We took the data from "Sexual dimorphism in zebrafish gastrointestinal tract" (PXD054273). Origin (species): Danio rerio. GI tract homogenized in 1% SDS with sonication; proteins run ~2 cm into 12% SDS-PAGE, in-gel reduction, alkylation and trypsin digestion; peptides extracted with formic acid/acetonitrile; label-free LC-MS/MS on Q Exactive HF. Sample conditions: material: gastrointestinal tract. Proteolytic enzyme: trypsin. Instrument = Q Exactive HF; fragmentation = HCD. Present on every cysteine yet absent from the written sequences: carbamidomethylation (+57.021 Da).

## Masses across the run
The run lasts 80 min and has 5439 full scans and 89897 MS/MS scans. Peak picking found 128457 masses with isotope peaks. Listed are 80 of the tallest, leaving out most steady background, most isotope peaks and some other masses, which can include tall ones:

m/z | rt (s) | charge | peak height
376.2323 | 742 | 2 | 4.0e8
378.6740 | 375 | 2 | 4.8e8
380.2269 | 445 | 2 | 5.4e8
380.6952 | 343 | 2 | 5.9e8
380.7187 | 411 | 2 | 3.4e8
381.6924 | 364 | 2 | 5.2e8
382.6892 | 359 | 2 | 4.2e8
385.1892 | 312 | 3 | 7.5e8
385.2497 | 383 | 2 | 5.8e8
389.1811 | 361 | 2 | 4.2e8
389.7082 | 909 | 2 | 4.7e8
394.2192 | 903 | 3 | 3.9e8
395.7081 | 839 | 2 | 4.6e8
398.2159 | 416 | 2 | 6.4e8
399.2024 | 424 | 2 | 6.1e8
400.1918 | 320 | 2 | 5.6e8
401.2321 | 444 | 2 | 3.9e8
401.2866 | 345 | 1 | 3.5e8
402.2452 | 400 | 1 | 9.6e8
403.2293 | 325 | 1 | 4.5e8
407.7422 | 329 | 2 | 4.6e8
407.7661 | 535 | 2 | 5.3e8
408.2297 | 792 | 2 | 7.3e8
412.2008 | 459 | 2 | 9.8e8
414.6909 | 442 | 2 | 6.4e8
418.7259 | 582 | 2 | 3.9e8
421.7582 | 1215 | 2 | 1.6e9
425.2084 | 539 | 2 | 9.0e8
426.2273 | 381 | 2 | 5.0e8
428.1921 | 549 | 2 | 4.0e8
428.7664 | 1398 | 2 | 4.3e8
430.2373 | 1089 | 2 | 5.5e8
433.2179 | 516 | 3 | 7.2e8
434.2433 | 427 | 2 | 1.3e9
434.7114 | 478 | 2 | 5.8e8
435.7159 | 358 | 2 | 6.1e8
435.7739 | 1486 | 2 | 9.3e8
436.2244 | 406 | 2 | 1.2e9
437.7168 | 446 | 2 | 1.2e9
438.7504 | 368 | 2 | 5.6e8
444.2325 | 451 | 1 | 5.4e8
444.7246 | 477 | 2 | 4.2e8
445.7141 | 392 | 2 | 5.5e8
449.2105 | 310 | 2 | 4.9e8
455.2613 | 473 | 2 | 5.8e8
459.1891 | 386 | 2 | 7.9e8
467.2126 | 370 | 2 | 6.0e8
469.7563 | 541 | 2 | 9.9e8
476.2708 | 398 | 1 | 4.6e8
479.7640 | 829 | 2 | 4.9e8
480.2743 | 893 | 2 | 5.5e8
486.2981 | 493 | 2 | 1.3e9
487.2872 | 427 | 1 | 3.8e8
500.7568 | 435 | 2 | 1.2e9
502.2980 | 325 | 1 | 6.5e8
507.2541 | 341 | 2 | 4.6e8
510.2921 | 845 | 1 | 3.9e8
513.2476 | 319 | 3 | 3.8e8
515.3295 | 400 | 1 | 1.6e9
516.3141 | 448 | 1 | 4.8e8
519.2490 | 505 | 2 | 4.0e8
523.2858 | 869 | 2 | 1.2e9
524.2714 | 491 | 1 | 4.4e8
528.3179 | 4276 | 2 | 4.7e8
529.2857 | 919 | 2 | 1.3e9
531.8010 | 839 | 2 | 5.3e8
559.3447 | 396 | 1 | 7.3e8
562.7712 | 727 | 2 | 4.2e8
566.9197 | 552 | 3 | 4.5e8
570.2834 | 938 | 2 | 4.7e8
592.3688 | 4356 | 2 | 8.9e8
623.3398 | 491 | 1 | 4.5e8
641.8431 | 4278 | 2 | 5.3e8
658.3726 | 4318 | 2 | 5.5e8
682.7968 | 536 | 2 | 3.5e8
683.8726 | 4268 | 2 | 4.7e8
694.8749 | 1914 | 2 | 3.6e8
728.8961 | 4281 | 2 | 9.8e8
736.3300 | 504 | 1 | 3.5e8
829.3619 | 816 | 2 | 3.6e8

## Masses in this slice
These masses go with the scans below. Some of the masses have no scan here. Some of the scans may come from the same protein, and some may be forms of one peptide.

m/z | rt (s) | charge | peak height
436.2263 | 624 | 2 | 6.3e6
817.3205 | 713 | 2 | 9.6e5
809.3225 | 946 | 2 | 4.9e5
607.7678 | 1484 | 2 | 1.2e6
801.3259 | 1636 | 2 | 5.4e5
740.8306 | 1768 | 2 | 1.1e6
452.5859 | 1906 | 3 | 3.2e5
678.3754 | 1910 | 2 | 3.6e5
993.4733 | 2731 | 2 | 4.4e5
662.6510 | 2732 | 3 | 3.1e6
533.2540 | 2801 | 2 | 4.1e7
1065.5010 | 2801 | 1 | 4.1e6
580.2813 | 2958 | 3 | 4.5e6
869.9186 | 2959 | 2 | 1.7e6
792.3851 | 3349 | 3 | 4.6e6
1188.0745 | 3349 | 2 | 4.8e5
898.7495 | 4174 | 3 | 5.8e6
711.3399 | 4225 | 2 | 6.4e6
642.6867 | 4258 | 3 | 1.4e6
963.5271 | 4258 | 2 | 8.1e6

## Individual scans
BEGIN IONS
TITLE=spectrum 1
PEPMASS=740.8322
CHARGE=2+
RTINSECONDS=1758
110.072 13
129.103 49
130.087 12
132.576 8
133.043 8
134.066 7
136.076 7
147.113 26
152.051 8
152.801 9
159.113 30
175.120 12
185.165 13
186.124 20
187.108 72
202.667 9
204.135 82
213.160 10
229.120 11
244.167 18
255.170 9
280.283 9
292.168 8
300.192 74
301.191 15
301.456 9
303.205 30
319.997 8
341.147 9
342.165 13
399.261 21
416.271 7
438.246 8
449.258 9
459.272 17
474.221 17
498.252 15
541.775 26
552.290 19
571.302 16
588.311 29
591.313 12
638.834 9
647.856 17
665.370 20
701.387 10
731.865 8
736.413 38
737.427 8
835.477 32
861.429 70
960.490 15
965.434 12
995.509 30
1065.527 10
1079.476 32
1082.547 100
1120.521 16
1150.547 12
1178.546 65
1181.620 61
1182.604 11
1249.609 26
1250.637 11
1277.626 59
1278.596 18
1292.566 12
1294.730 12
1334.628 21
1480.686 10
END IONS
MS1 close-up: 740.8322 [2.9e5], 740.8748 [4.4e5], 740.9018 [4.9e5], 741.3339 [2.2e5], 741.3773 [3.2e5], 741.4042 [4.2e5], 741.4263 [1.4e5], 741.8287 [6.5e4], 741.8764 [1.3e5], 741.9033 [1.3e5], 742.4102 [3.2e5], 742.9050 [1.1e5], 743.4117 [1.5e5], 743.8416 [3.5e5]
Identified fragments: 175.120: y1 +R, 459.272: y5, 588.311: y6 +E, 701.387: y7 +I, 861.429: y8 +C, 960.490: y9 +V, 1120.521: y10 +C, 1292.566: y12 +GD, 133.043: imm C(cam)
Proposed peptides: {"TSGDCVCIEGVAGR": "90%"}
Protein: Laminin subunit beta-1b precursor (lamb1b, F1REL9)

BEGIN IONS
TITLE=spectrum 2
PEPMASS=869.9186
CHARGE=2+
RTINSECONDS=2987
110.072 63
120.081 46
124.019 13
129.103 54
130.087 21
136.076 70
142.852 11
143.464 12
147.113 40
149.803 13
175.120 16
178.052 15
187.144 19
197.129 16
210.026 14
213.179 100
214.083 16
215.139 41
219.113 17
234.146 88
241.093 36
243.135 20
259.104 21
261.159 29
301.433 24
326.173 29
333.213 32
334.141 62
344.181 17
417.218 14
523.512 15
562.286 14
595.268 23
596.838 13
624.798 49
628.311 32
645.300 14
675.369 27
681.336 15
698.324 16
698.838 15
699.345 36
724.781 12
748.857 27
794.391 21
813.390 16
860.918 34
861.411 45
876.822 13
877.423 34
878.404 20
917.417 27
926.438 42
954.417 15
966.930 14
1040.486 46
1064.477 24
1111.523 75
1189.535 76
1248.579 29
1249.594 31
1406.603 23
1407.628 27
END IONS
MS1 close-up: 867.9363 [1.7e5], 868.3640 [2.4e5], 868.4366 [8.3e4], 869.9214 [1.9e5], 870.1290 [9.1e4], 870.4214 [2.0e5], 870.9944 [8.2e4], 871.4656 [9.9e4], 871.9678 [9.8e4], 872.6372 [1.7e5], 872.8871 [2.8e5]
Identified fragments: 147.113: y1 +K, 234.146: y2 +S, 333.213: y3 +V, 562.286: y5 +ND, 675.369: y6 +L, 877.423: y8 +SD, 1040.486: y9 +Y, 1111.523: y10 +A, 1248.579: y11 +H, 624.798: y11(2+), 698.324: y12(2+) +F, 748.857: y13(2+) +T, 243.135: b2 +EI, 344.181: b3 +T, 628.311: b5 +FH, 699.345: b6 +A, 1064.477: b9 +YSD, 1406.603: b12 +LND, 129.103: y1-H2O, 130.087: y1-NH3, 326.173: b3-H2O, 681.336: b6-H2O, 215.139: a2, 860.918: p-H2O(2+), 861.411: p-NH3(2+), 110.072: imm H, 120.081: imm F, 136.076: imm Y
Proposed peptides: {"EITFHAYSDLNDVSK": "99%"}
Protein: pancreatic elastase (cela1.5, Q6DHC9)

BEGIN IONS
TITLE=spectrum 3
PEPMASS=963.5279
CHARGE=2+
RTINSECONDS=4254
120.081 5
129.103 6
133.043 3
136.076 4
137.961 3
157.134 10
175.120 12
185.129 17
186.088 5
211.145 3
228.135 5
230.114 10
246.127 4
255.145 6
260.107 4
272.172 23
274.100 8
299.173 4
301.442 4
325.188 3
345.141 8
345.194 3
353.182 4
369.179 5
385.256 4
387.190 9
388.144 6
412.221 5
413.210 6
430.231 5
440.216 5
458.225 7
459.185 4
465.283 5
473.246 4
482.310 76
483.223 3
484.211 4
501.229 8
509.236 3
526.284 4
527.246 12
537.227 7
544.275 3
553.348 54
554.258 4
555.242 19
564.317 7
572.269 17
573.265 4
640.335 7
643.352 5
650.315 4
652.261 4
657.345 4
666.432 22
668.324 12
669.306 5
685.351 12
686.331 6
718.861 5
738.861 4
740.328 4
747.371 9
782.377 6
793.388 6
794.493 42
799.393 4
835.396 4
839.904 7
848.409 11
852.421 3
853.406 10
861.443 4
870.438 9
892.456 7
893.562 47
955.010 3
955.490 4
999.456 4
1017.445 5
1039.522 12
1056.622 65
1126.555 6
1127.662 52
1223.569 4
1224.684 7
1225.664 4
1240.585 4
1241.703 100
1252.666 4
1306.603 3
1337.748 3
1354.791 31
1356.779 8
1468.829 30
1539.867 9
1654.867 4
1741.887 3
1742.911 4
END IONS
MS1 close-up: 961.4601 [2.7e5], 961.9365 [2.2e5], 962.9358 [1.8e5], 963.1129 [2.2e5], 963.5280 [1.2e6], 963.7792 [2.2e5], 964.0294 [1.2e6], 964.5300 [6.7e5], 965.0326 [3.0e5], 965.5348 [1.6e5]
Identified fragments: 175.120: y1 +R, 272.172: y2 +P, 385.256: y3 +L, 482.310: y4 +P, 553.348: y5 +A, 666.432: y6 +L, 794.493: y7 +Q, 893.562: y8 +V, 1056.622: y9 +Y, 1127.662: y10 +A, 1241.703: y11 +N, 1354.791: y12 +L, 1468.829: y13 +N, 1539.867: y14 +A, 185.129: b2 +LA, 387.190: b4 +SD, 458.225: b5 +A, 572.269: b6 +N, 685.351: b7 +L, 799.393: b8 +N, 870.438: b9 +A, 255.145: y2-NH3, 465.283: y4-NH3, 1224.684: y11-NH3, 369.179: b4-H2O, 440.216: b5-H2O, 554.258: b6-H2O, 555.242: b6-NH3, 668.324: b7-NH3, 782.377: b8-NH3, 852.421: b9-H2O, 853.406: b9-NH3, 157.134: a2, 430.231: a5, 544.275: a6, 955.010: p-NH3(2+), 186.088: internal-AN, 211.145: internal-PL, 228.135: internal-NL, 299.173: internal-ANL, 345.141: internal-ASDA, 388.144: internal-SDAN, 136.076: imm Y
Proposed peptides: {"LASDANLNAYVQLAPLPR": "99%"}
Protein: pancreatic elastase (cela1.5, Q6DHC9)

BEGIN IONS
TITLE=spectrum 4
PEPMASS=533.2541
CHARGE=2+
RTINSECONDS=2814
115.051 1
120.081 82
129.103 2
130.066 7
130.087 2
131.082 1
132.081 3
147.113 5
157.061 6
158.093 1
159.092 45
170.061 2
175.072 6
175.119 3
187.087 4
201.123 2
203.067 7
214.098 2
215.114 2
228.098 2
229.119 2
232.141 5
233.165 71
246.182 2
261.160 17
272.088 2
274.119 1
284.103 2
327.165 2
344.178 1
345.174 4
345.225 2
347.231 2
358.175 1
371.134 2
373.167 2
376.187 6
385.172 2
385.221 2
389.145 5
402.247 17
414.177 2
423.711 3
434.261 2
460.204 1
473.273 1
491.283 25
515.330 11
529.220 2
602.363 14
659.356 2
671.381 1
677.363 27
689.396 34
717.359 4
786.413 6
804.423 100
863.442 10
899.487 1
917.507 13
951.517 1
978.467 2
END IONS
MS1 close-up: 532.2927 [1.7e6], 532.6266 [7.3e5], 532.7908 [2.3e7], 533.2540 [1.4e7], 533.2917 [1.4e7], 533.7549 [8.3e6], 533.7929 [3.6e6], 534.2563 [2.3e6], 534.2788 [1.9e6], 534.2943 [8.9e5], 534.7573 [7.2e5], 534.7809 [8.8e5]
Identified fragments: 147.113: y1 +K, 246.182: y2 +V, 347.231: y3 +T, 434.261: y4 +S, 491.283: y5 +G, 677.363: y6 +W, 863.442: y7 +W, 978.467: y8 +D, 203.067: b2 +SD, 389.145: b3 +W, 129.103: y1-H2O, 130.087: y1-NH3, 473.273: y5-H2O, 659.356: y6-H2O, 423.711: y7-NH3(2+), 371.134: b3-H2O, 175.072: a2, 159.092: imm W
Proposed peptides: {"SDWWGSTVK": "99%"}
Protein: pancreatic elastase (cela1.5, Q6DHC9)
Further peaks fit a co-eluting peptide: FLDSSIGIGR, 2+, precursor 532.79. Ions: 175.119: y1, 232.141: y2, 261.160: b2, 345.225: y3, 376.187: b3, 402.247: y4, 515.330: y5, 602.363: y6, 689.396: y7, 804.423: y8, 917.507: y9

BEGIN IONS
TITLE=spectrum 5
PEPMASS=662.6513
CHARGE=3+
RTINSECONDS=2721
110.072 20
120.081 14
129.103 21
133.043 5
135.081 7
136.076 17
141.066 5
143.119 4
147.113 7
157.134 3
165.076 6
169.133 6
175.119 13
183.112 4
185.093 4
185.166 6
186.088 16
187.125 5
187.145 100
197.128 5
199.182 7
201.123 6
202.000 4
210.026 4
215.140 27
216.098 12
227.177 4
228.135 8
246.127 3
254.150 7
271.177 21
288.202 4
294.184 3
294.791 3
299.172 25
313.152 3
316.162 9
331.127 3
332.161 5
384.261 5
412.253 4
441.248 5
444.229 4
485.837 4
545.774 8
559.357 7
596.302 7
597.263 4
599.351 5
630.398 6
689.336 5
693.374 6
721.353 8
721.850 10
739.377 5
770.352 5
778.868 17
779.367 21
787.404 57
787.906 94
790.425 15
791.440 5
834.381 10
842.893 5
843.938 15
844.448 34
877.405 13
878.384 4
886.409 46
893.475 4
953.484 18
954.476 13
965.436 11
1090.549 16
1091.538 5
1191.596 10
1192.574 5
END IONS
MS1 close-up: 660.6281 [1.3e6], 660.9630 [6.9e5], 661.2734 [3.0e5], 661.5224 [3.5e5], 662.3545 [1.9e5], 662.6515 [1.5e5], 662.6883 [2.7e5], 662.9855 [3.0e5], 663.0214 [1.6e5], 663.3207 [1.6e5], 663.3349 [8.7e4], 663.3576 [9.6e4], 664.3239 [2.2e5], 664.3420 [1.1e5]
Identified fragments: 175.119: y1 +R, 288.202: y2 +I, 559.357: y5 +GTL, 630.398: y6 +A, 790.425: y7 +C, 953.484: y8 +Y, 1090.549: y9 +H, 545.774: y9(2+), 1191.596: y10 +T, 596.302: y10(2+), 721.353: y12(2+) +SY, 778.868: y13(2+) +D, 842.893: y14(2+) +Q, 886.409: y15(2+) +S, 215.140: b2 +TL, 271.177: y2-NH3, 384.261: y3-NH3, 770.352: y13-NH3(2+), 834.381: y14-NH3(2+), 877.405: y15-H2O(2+), 197.128: b2-H2O, 878.384: b8-H2O, 187.145: a2, 183.112: internal-LS-H2O, 199.182: internal-LI-CO, 201.123: internal-LS, 216.098: internal-SQ, 227.177: internal-LI, 331.127: internal-SQD, 110.072: imm H, 133.043: imm C(cam), 136.076: imm Y, 721.850: y12(2+) M+1, 779.367: y13(2+) M+1
Proposed peptides: {"TLSQDSYTHYCAGTLIR": "99%"}
Protein: pancreatic elastase (cela1.5, Q6DHC9)

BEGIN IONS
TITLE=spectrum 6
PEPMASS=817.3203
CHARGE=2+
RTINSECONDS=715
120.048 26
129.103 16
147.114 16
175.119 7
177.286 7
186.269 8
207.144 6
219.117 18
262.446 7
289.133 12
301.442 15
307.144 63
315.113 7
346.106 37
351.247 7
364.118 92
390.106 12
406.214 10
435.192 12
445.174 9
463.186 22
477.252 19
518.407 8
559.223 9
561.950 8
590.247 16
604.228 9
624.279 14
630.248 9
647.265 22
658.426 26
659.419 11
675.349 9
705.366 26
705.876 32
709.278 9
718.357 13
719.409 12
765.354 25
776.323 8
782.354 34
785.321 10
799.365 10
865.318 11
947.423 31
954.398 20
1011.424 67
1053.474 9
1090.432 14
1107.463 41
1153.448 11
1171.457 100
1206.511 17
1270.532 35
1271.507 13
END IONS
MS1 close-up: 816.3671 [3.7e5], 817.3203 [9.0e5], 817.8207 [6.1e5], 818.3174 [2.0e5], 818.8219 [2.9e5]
Identified fragments: 147.114: y1 +K, 307.144: y2 +C, 406.214: y3 +V, 477.252: y4 +A, 624.279: y5 +M[+15.9949], 782.354: y7 +GT, 954.398: y9 +GD, 1011.424: y10 +G, 1171.457: y11 +C, 1270.532: y12 +V, 709.278: y13(2+) +M[+15.9949], 364.118: b3 +DTM[+15.9949], 463.186: b4 +V, 129.103: y1-H2O, 289.133: y2-H2O, 718.357: y7-CH4SO, 947.423: y10-CH4SO, 1107.463: y11-CH4SO, 1153.448: y11-H2O, 346.106: b3-H2O, 445.174: b4-H2O, 559.223: b5-CH4SO, 435.192: a4, 785.321: p-CH4SO(2+), 390.106: internal-CGGD
Proposed peptides: {"DTM[+15.9949]VCGGDGTM[+15.9949]AVCK": "99%"}
Protein: pancreatic elastase (cela1.5, Q6DHC9)

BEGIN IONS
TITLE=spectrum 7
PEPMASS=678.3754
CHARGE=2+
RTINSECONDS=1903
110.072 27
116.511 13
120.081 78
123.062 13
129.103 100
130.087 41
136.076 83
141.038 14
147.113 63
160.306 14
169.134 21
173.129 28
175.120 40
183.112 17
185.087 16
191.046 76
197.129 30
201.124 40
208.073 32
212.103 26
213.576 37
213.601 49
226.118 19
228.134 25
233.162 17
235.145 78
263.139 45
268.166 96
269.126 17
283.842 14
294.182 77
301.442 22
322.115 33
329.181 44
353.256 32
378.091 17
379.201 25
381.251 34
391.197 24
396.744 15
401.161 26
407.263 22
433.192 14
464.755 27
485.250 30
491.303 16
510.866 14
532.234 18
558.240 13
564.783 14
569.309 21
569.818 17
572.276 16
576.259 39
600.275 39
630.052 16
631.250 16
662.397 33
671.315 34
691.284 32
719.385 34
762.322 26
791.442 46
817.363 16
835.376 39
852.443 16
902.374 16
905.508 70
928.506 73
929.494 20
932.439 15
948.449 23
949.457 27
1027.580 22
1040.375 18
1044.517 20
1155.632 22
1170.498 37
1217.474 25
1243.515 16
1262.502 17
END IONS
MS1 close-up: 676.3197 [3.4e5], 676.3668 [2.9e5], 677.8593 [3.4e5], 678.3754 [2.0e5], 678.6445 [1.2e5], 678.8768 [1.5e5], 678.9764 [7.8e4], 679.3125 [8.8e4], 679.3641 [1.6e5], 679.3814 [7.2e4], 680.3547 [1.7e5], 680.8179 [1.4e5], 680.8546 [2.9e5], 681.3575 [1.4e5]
Identified fragments: 175.120: y1 +R, 662.397: y5, 791.442: y6 +E, 928.506: y7 +H, 464.755: y7(2+), 1027.580: y8 +V, 1155.632: y9 +Q, 201.124: b2 +TV, 329.181: b3 +Q, 569.309: y9-H2O(2+), 183.112: b2-H2O, 173.129: a2, 110.072: imm H, 120.081: imm F
Proposed peptides: {"TVQVHEVFLQR": "99%"}
Protein: Sorting nexin (snx5, Q803H8)

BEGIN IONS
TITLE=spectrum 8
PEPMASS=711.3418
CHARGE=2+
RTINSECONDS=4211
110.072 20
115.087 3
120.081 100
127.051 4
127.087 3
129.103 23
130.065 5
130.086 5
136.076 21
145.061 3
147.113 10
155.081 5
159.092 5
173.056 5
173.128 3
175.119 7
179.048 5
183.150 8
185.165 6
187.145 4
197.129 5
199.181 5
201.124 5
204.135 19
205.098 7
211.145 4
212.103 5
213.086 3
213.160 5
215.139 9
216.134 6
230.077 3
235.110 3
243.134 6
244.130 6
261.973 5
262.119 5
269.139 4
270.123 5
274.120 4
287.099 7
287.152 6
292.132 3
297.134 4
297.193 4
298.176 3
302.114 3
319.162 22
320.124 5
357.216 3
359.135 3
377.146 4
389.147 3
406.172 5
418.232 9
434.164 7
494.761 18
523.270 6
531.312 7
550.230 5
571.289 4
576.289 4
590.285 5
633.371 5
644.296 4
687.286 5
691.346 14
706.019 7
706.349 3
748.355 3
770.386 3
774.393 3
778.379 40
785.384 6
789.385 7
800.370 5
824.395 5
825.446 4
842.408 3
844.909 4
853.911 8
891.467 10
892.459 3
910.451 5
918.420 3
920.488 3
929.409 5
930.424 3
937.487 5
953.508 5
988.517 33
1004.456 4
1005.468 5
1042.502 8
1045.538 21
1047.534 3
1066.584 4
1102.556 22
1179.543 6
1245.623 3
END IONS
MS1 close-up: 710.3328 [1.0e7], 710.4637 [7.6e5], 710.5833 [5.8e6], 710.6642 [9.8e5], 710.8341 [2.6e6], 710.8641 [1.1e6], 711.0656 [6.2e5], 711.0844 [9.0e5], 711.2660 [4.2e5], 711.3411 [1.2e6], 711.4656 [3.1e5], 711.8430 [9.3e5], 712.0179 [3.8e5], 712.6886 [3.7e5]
Identified fragments: 147.113: y1 +K, 204.135: y2 +G, 319.162: y3 +D, 418.232: y4 +V, 531.312: y5 +L, 691.346: y6 +C, 778.379: y7 +S, 891.467: y8 +L, 988.517: y9 +P, 494.761: y9(2+), 1045.538: y10 +G, 523.270: y10(2+), 1102.556: y11 +G, 173.056: b2 +GD, 320.124: b3 +F, 377.146: b4 +G, 434.164: b5 +G, 1004.456: b10, 129.103: y1-H2O, 130.086: y1-NH3, 302.114: b3-H2O, 359.135: b4-H2O, 145.061: a2, 292.132: a3, 406.172: a5, 127.087: internal-GP-CO, 155.081: internal-GP, 173.128: internal-LS-CO, 183.150: internal-PL-CO, 185.165: internal-LV-CO, 201.124: internal-LS, 205.098: internal-FG, 211.145: internal-PL, 212.103: internal-GGP, 213.160: internal-LV, 262.119: internal-FGG, 274.120: internal-CL, 298.176: internal-PLS, 571.289: internal-PLSCL, 120.081: imm F
Proposed peptides: {"GDFGGPLSCLVDGK": "99%"}
Protein: pancreatic elastase (cela1.5, Q6DHC9)
Further peaks fit a co-eluting peptide: QWIEGDLLHLEIHCQDK, 3+, precursor 712.02. Ions: 550.230: y4, 687.286: y5, 800.370: y6, 842.408: b7, 1042.502: y8

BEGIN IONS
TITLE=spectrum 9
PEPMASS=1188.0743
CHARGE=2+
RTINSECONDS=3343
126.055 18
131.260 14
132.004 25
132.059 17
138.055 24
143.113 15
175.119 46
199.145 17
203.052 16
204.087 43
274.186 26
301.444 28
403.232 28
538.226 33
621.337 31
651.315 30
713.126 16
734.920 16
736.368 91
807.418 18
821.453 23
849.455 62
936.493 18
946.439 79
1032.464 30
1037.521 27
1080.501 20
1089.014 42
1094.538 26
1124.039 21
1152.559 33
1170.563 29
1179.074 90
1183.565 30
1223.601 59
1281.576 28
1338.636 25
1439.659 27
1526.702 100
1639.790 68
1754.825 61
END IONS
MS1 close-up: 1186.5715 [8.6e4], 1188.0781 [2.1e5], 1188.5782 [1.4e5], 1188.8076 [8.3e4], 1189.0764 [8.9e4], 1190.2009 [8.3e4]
Identified fragments: 175.119: y1 +R, 274.186: y2 +V, 403.232: y3 +E, 1094.538: y9, 1223.601: y10 +E, 1526.702: y13 +STD, 1639.790: y14 +I, 1754.825: y15 +D, 946.439: y16(2+) +H, 1032.464: y18(2+) +GD, 1089.014: y19(2+) +L, 199.145: b2 +VV, 621.337: b6, 736.368: b7 +D, 849.455: b8 +I, 936.493: b9 +S, 1037.521: b10 +T, 1152.559: b11 +D, 1281.576: b12 +E, 1338.636: b13 +G, 1439.659: b14 +T, 1080.501: y19-NH3(2+), 821.453: a8, 1179.074: p-H2O(2+)
Proposed peptides: {"VVLGDHDISTDEGTEQYIEVR": "99%"}
Protein: pancreatic elastase (cela1.5, Q6DHC9)

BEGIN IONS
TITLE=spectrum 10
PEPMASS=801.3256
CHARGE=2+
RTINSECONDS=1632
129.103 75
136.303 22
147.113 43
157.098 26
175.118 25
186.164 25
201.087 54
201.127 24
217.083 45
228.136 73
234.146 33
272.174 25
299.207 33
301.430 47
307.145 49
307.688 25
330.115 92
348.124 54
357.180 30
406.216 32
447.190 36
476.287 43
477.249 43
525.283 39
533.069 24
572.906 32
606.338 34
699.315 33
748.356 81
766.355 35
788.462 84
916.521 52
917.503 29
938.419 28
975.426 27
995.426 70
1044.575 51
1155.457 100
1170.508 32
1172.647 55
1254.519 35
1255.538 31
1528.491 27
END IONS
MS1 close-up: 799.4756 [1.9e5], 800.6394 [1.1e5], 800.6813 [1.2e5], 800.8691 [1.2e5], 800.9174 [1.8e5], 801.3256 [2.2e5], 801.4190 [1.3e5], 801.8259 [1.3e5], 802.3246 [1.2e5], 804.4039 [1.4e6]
Against scan 6, the neutral mass is about 31.99 Da lighter. Recurring here: scan 6's y1, y2, y3 and y4.
Identified fragments: 147.113: y1 +K, 307.145: y2 +C, 406.216: y3 +V, 477.249: y4 +A, 766.355: y7 +GTM, 938.419: y9 +GD, 995.426: y10 +G, 1155.457: y11 +C, 1254.519: y12 +V, 217.083: b2 +DT, 348.124: b3 +M, 447.190: b4 +V, 129.103: y1-H2O, 748.356: y7-H2O, 330.115: b3-H2O
Proposed peptides: {"DTMVCGGDGTMAVCK": "99%"}
Protein: pancreatic elastase (cela1.5, Q6DHC9)

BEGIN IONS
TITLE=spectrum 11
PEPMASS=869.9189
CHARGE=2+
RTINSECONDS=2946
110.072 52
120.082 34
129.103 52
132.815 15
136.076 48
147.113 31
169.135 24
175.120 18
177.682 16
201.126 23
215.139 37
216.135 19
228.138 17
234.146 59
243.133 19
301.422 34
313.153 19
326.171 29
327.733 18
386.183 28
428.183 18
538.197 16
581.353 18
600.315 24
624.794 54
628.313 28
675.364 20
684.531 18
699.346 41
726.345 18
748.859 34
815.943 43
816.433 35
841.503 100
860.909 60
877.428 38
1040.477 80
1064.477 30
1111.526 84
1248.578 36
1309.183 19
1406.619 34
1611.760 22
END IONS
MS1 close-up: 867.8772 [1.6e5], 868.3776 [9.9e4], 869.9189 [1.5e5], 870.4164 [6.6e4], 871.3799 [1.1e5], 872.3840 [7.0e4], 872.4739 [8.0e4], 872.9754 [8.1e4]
The same precursor as scan 2. Shared peaks include scan 2's y2, y6, y8, y9, y10, y11, y11(2+) and y13(2+).
Identified fragments: 147.113: y1 +K, 234.146: y2 +S, 675.364: y6, 877.428: y8 +SD, 1040.477: y9 +Y, 1111.526: y10 +A, 1248.578: y11 +H, 624.794: y11(2+), 748.859: y13(2+) +TF, 243.133: b2 +EI, 628.313: b5 +TFH, 699.346: b6 +A, 1064.477: b9 +YSD, 1406.619: b12 +LND, 129.103: y1-H2O, 216.135: y2-H2O, 326.171: b3-H2O, 215.139: a2, 600.315: a5, 860.909: p-H2O(2+), 386.183: internal-TFH, 110.072: imm H, 120.082: imm F, 136.076: imm Y
Proposed peptides: {"EITFHAYSDLNDVSK": "99%"}
Protein: pancreatic elastase (cela1.5, Q6DHC9)

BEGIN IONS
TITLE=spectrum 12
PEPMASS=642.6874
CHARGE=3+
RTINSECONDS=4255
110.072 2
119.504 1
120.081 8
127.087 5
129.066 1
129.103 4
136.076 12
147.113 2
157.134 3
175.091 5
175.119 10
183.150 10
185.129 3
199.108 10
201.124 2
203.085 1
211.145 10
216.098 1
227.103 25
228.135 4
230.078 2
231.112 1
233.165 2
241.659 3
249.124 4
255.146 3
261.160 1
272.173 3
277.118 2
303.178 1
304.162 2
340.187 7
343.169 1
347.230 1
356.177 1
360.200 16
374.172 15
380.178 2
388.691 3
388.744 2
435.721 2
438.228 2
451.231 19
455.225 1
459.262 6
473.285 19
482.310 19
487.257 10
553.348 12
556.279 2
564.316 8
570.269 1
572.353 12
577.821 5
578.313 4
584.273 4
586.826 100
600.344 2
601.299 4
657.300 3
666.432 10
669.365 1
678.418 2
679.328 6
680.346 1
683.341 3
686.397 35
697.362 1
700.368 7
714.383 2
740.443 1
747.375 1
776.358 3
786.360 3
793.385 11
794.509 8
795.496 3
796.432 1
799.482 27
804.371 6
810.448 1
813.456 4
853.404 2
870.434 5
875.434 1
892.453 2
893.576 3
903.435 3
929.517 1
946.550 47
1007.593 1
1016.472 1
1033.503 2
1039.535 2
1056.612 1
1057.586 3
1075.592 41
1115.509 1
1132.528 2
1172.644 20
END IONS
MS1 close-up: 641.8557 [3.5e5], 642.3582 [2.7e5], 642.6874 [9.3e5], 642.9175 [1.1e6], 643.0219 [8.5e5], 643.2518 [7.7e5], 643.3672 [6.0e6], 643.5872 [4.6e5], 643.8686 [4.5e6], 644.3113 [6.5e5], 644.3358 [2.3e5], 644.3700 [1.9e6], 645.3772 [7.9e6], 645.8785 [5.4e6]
The same neutral mass as scan 3, in a different charge state and at about the same time. Recurring here: scan 3's b2, b9, y1, y2, y4, y5 and y6.
Identified fragments: 175.119: y1 +R, 272.173: y2 +P, 482.310: y4 +PL, 241.659: y4(2+), 553.348: y5 +A, 666.432: y6 +L, 185.129: b2 +LA, 870.434: b9, 1033.503: b10 +Y, 255.146: y2-NH3, 853.404: b9-NH3, 1016.472: b10-NH3, 157.134: a2, 136.076: imm Y
Proposed peptides: {"LASDANLNAYVQLAPLPR": "90%"}
Protein: pancreatic elastase (cela1.5, Q6DHC9)
Further peaks fit a co-eluting peptide: IPEFLNVIGQR, 2+, precursor 643.37. Ions: 211.145: b2, 303.178: y2, 340.187: b3, 360.200: y3, 473.285: y4, 487.257: b4, 572.353: y5, 600.344: b5, 686.397: y6, 714.383: b6, 799.482: y7, 813.456: b7, 946.550: y8, 1075.592: y9, 1172.644: y10

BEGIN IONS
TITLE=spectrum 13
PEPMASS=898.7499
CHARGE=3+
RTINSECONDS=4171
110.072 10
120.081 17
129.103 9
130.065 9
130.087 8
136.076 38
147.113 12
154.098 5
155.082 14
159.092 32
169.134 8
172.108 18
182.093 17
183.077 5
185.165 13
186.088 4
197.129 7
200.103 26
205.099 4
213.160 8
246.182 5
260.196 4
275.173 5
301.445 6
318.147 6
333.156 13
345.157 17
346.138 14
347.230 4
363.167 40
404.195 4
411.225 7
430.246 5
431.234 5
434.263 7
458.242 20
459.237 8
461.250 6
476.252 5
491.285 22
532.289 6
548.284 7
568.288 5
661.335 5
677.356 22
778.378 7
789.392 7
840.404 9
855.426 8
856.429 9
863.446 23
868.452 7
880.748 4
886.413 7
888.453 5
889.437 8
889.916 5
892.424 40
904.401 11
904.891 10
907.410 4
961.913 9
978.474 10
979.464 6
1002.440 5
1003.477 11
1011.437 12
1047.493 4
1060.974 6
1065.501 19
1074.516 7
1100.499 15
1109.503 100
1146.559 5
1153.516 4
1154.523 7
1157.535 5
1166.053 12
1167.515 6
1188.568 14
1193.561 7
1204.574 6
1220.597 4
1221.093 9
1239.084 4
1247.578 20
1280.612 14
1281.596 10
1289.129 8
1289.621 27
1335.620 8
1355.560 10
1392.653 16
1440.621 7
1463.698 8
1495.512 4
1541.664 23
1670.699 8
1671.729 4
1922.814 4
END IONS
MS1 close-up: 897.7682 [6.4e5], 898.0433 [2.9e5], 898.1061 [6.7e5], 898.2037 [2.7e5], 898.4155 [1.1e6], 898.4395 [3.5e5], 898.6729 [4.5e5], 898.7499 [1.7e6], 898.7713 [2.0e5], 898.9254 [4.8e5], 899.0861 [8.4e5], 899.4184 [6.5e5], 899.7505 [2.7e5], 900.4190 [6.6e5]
Identified fragments: 147.113: y1 +K, 246.182: y2 +V, 347.230: y3 +T, 434.263: y4 +S, 491.285: y5 +G, 677.356: y6 +W, 863.446: y7 +W, 978.474: y8 +D, 1065.501: y9 +S, 1193.561: y10 +Q, 1280.612: y11 +S, 1440.621: y12 +C, 1541.664: y13 +T, 1670.699: y14 +E, 904.401: y15(2+) +H, 1922.814: y16 +D, 961.913: y16(2+), 1011.437: y17(2+) +V, 1060.974: y18(2+) +V, 1109.503: y19(2+) +P, 1166.053: y20(2+) +L, 1247.578: y21(2+) +Y, 200.103: b2 +QA, 363.167: b3 +Y, 476.252: b4 +L, 129.103: y1-H2O, 130.087: y1-NH3, 1047.493: y9-H2O, 1002.440: y17-H2O(2+), 1100.499: y19-H2O(2+), 1157.535: y20-NH3(2+), 182.093: b2-H2O, 183.077: b2-NH3, 345.157: b3-H2O, 346.138: b3-NH3, 458.242: b4-H2O, 868.452: b8-H2O, 172.108: a2, 892.424: p-H2O(3+), 169.134: internal-PV-CO, 197.129: internal-PV, 411.225: internal-PVVD, 548.284: internal-PVVDH, 110.072: imm H, 136.076: imm Y, 159.092: imm W
Proposed peptides: {"QAYLPVVDHETCSQSDWWGSTVK via the M+1 peak": "99%"}
Protein: pancreatic elastase (cela1.5, Q6DHC9)

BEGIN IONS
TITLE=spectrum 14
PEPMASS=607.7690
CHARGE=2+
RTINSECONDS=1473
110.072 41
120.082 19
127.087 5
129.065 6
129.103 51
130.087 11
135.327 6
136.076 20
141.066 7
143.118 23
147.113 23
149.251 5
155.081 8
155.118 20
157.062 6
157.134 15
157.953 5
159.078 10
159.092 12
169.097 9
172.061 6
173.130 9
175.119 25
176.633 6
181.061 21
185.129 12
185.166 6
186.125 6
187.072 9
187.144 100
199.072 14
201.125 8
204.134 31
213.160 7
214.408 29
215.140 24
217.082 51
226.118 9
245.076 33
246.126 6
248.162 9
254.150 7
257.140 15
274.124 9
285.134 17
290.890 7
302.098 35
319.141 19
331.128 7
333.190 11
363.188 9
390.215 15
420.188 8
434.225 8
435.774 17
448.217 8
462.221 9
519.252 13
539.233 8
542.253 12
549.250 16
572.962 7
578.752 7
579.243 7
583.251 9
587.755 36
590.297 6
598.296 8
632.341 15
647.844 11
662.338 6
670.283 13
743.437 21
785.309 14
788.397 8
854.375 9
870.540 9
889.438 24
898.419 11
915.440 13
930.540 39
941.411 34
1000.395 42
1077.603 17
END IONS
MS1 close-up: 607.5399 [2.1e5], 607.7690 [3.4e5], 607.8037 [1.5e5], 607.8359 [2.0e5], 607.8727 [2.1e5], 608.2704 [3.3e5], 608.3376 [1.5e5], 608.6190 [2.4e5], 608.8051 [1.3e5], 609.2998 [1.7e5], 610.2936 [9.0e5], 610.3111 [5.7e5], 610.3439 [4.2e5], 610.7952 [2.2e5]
Compared with scan 5, this peptide measures about 771.41 Da lighter. The peaks in common include that scan's b2. Shifted by that mass: that scan's y9 to 319.141 (y2 here), y10 to 420.188 (y3 here).
Identified fragments: 319.141: y2 +HY, 420.188: y3 +T, 583.251: y4 +Y, 670.283: y5 +S, 785.309: y6 +D, 1000.395: y8 +SQ, 215.140: b2 +TL, 187.144: a2, 331.128: internal-SQD, 110.072: imm H, 136.076: imm Y
Proposed peptides: {"TLSQDSYTHY": "90%"}
Protein: pancreatic elastase (cela1.5, Q6DHC9)

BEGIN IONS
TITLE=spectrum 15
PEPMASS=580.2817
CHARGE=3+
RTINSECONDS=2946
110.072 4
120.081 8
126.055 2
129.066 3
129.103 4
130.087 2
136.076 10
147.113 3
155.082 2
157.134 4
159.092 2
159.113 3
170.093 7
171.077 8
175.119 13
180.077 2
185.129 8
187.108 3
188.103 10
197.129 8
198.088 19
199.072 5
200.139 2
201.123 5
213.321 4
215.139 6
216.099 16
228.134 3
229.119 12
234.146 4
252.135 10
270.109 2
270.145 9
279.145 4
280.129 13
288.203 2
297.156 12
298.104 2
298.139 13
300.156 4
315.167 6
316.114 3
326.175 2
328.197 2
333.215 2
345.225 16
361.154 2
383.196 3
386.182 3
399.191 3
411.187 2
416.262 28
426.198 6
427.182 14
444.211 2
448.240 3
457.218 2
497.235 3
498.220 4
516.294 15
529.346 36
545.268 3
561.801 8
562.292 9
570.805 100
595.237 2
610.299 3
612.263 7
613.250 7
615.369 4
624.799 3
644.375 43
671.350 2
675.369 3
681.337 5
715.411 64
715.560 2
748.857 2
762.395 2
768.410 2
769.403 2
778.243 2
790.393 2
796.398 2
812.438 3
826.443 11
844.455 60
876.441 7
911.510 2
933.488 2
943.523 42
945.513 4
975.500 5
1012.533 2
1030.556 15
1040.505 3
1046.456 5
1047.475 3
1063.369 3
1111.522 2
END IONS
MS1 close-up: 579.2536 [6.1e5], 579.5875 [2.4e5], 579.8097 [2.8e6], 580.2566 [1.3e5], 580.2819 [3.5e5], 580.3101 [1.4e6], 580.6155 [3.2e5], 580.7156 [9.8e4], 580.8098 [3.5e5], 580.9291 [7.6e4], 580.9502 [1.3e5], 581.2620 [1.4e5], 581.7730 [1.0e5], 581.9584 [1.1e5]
The same neutral mass as scan 11, in a different charge state and at about the same time. The peaks in common include that scan's y1, y2, y6, y10, y11(2+) and y13(2+).
Identified fragments: 147.113: y1 +K, 234.146: y2 +S, 333.215: y3 +V, 448.240: y4 +D, 562.292: y5 +N, 675.369: y6 +L, 790.393: y7 +D, 1040.505: y9 +YS, 1111.522: y10 +A, 624.799: y11(2+) +H, 748.857: y13(2+) +TF, 129.103: y1-H2O, 130.087: y1-NH3, 796.398: y14-H2O(2+), 326.175: b3-H2O, 610.299: b5-H2O, 681.337: b6-H2O, 1046.456: b9-H2O, 215.139: a2, 110.072: imm H, 120.081: imm F, 136.076: imm Y
Proposed peptides: {"EITFHAYSDLNDVSK": "90%"}
Protein: pancreatic elastase (cela1.5, Q6DHC9)
Further peaks fit a co-eluting peptide: QSVEADIAGLR, 2+, precursor 579.81. Ions: 175.119: y1, 216.099: b2, 288.203: y2, 315.167: b3, 345.225: y3, 416.262: y4, 444.211: b4, 529.346: y5, 644.375: y6, 715.411: y7, 844.455: y8, 943.523: y9, 1030.556: y10

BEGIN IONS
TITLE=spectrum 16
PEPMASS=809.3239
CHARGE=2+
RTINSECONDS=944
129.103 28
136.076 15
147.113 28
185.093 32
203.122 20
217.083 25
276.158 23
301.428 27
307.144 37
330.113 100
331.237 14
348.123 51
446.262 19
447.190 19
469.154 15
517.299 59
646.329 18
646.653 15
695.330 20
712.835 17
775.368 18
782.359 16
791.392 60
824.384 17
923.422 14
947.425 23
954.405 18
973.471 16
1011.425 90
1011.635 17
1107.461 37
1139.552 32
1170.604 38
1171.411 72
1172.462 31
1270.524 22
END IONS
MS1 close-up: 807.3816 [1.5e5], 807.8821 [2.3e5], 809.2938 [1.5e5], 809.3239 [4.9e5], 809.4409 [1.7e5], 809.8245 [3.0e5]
Relative to scan 6, the neutral mass is about 15.99 Da lighter. Shared peaks include scan 6's y1, y2, y7, y9, y10 and y12. Moved by the same mass: scan 6's b3 to 348.123, b4 to 447.190.
Identified fragments: 147.113: y1 +K, 307.144: y2 +C, 782.359: y7, 954.405: y9 +GD, 1011.425: y10 +G, 1270.524: y12 +VC, 217.083: b2 +DT, 348.123: b3 +M, 447.190: b4 +V, 129.103: y1-H2O, 947.425: y10-CH4SO, 1107.461: y11-CH4SO, 330.113: b3-H2O
Proposed peptides: {"DTMVCGGDGTM[+15.9949]AVCK": "99%"}
Protein: pancreatic elastase (cela1.5, Q6DHC9)

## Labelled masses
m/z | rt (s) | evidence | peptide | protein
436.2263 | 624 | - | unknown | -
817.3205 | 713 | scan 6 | DTM[+15.9949]VCGGDGTM[+15.9949]AVCK | cela1.5
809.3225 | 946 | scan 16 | DTMVCGGDGTM[+15.9949]AVCK | cela1.5
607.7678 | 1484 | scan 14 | TLSQDSYTHY | cela1.5
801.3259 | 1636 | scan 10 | DTMVCGGDGTMAVCK | cela1.5
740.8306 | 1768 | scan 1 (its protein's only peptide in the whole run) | TSGDCVCIEGVAGR | lamb1b (rests on one peptide)
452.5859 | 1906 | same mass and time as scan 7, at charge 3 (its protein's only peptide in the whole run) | TVQVHEVFLQR | snx5 (rests on one peptide)
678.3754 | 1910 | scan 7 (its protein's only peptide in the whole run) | TVQVHEVFLQR | snx5 (rests on one peptide)
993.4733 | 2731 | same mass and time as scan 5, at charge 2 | TLSQDSYTHYCAGTLIR | cela1.5
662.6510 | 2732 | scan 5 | TLSQDSYTHYCAGTLIR | cela1.5
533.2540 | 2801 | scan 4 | SDWWGSTVK | cela1.5
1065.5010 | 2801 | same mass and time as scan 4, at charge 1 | SDWWGSTVK | cela1.5
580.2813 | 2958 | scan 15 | EITFHAYSDLNDVSK | cela1.5
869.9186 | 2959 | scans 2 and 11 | EITFHAYSDLNDVSK | cela1.5
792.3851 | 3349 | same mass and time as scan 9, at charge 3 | VVLGDHDISTDEGTEQYIEVR | cela1.5
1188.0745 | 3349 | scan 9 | VVLGDHDISTDEGTEQYIEVR | cela1.5
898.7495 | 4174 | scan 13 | QAYLPVVDHETCSQSDWWGSTVK via the M+1 peak | cela1.5
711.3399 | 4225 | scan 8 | GDFGGPLSCLVDGK | cela1.5
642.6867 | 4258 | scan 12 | LASDANLNAYVQLAPLPR | cela1.5
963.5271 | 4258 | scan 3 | LASDANLNAYVQLAPLPR | cela1.5

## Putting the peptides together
- Scans 2, 3, 4, 5, 6, 8, 9, 10, 11, 12, 13, 14, 15 and 16: 9 peptides of pancreatic elastase (cela1.5, Q6DHC9). These scans cover residues 51-67, 87-122, 131-148 and 179-230 of its 274 residues.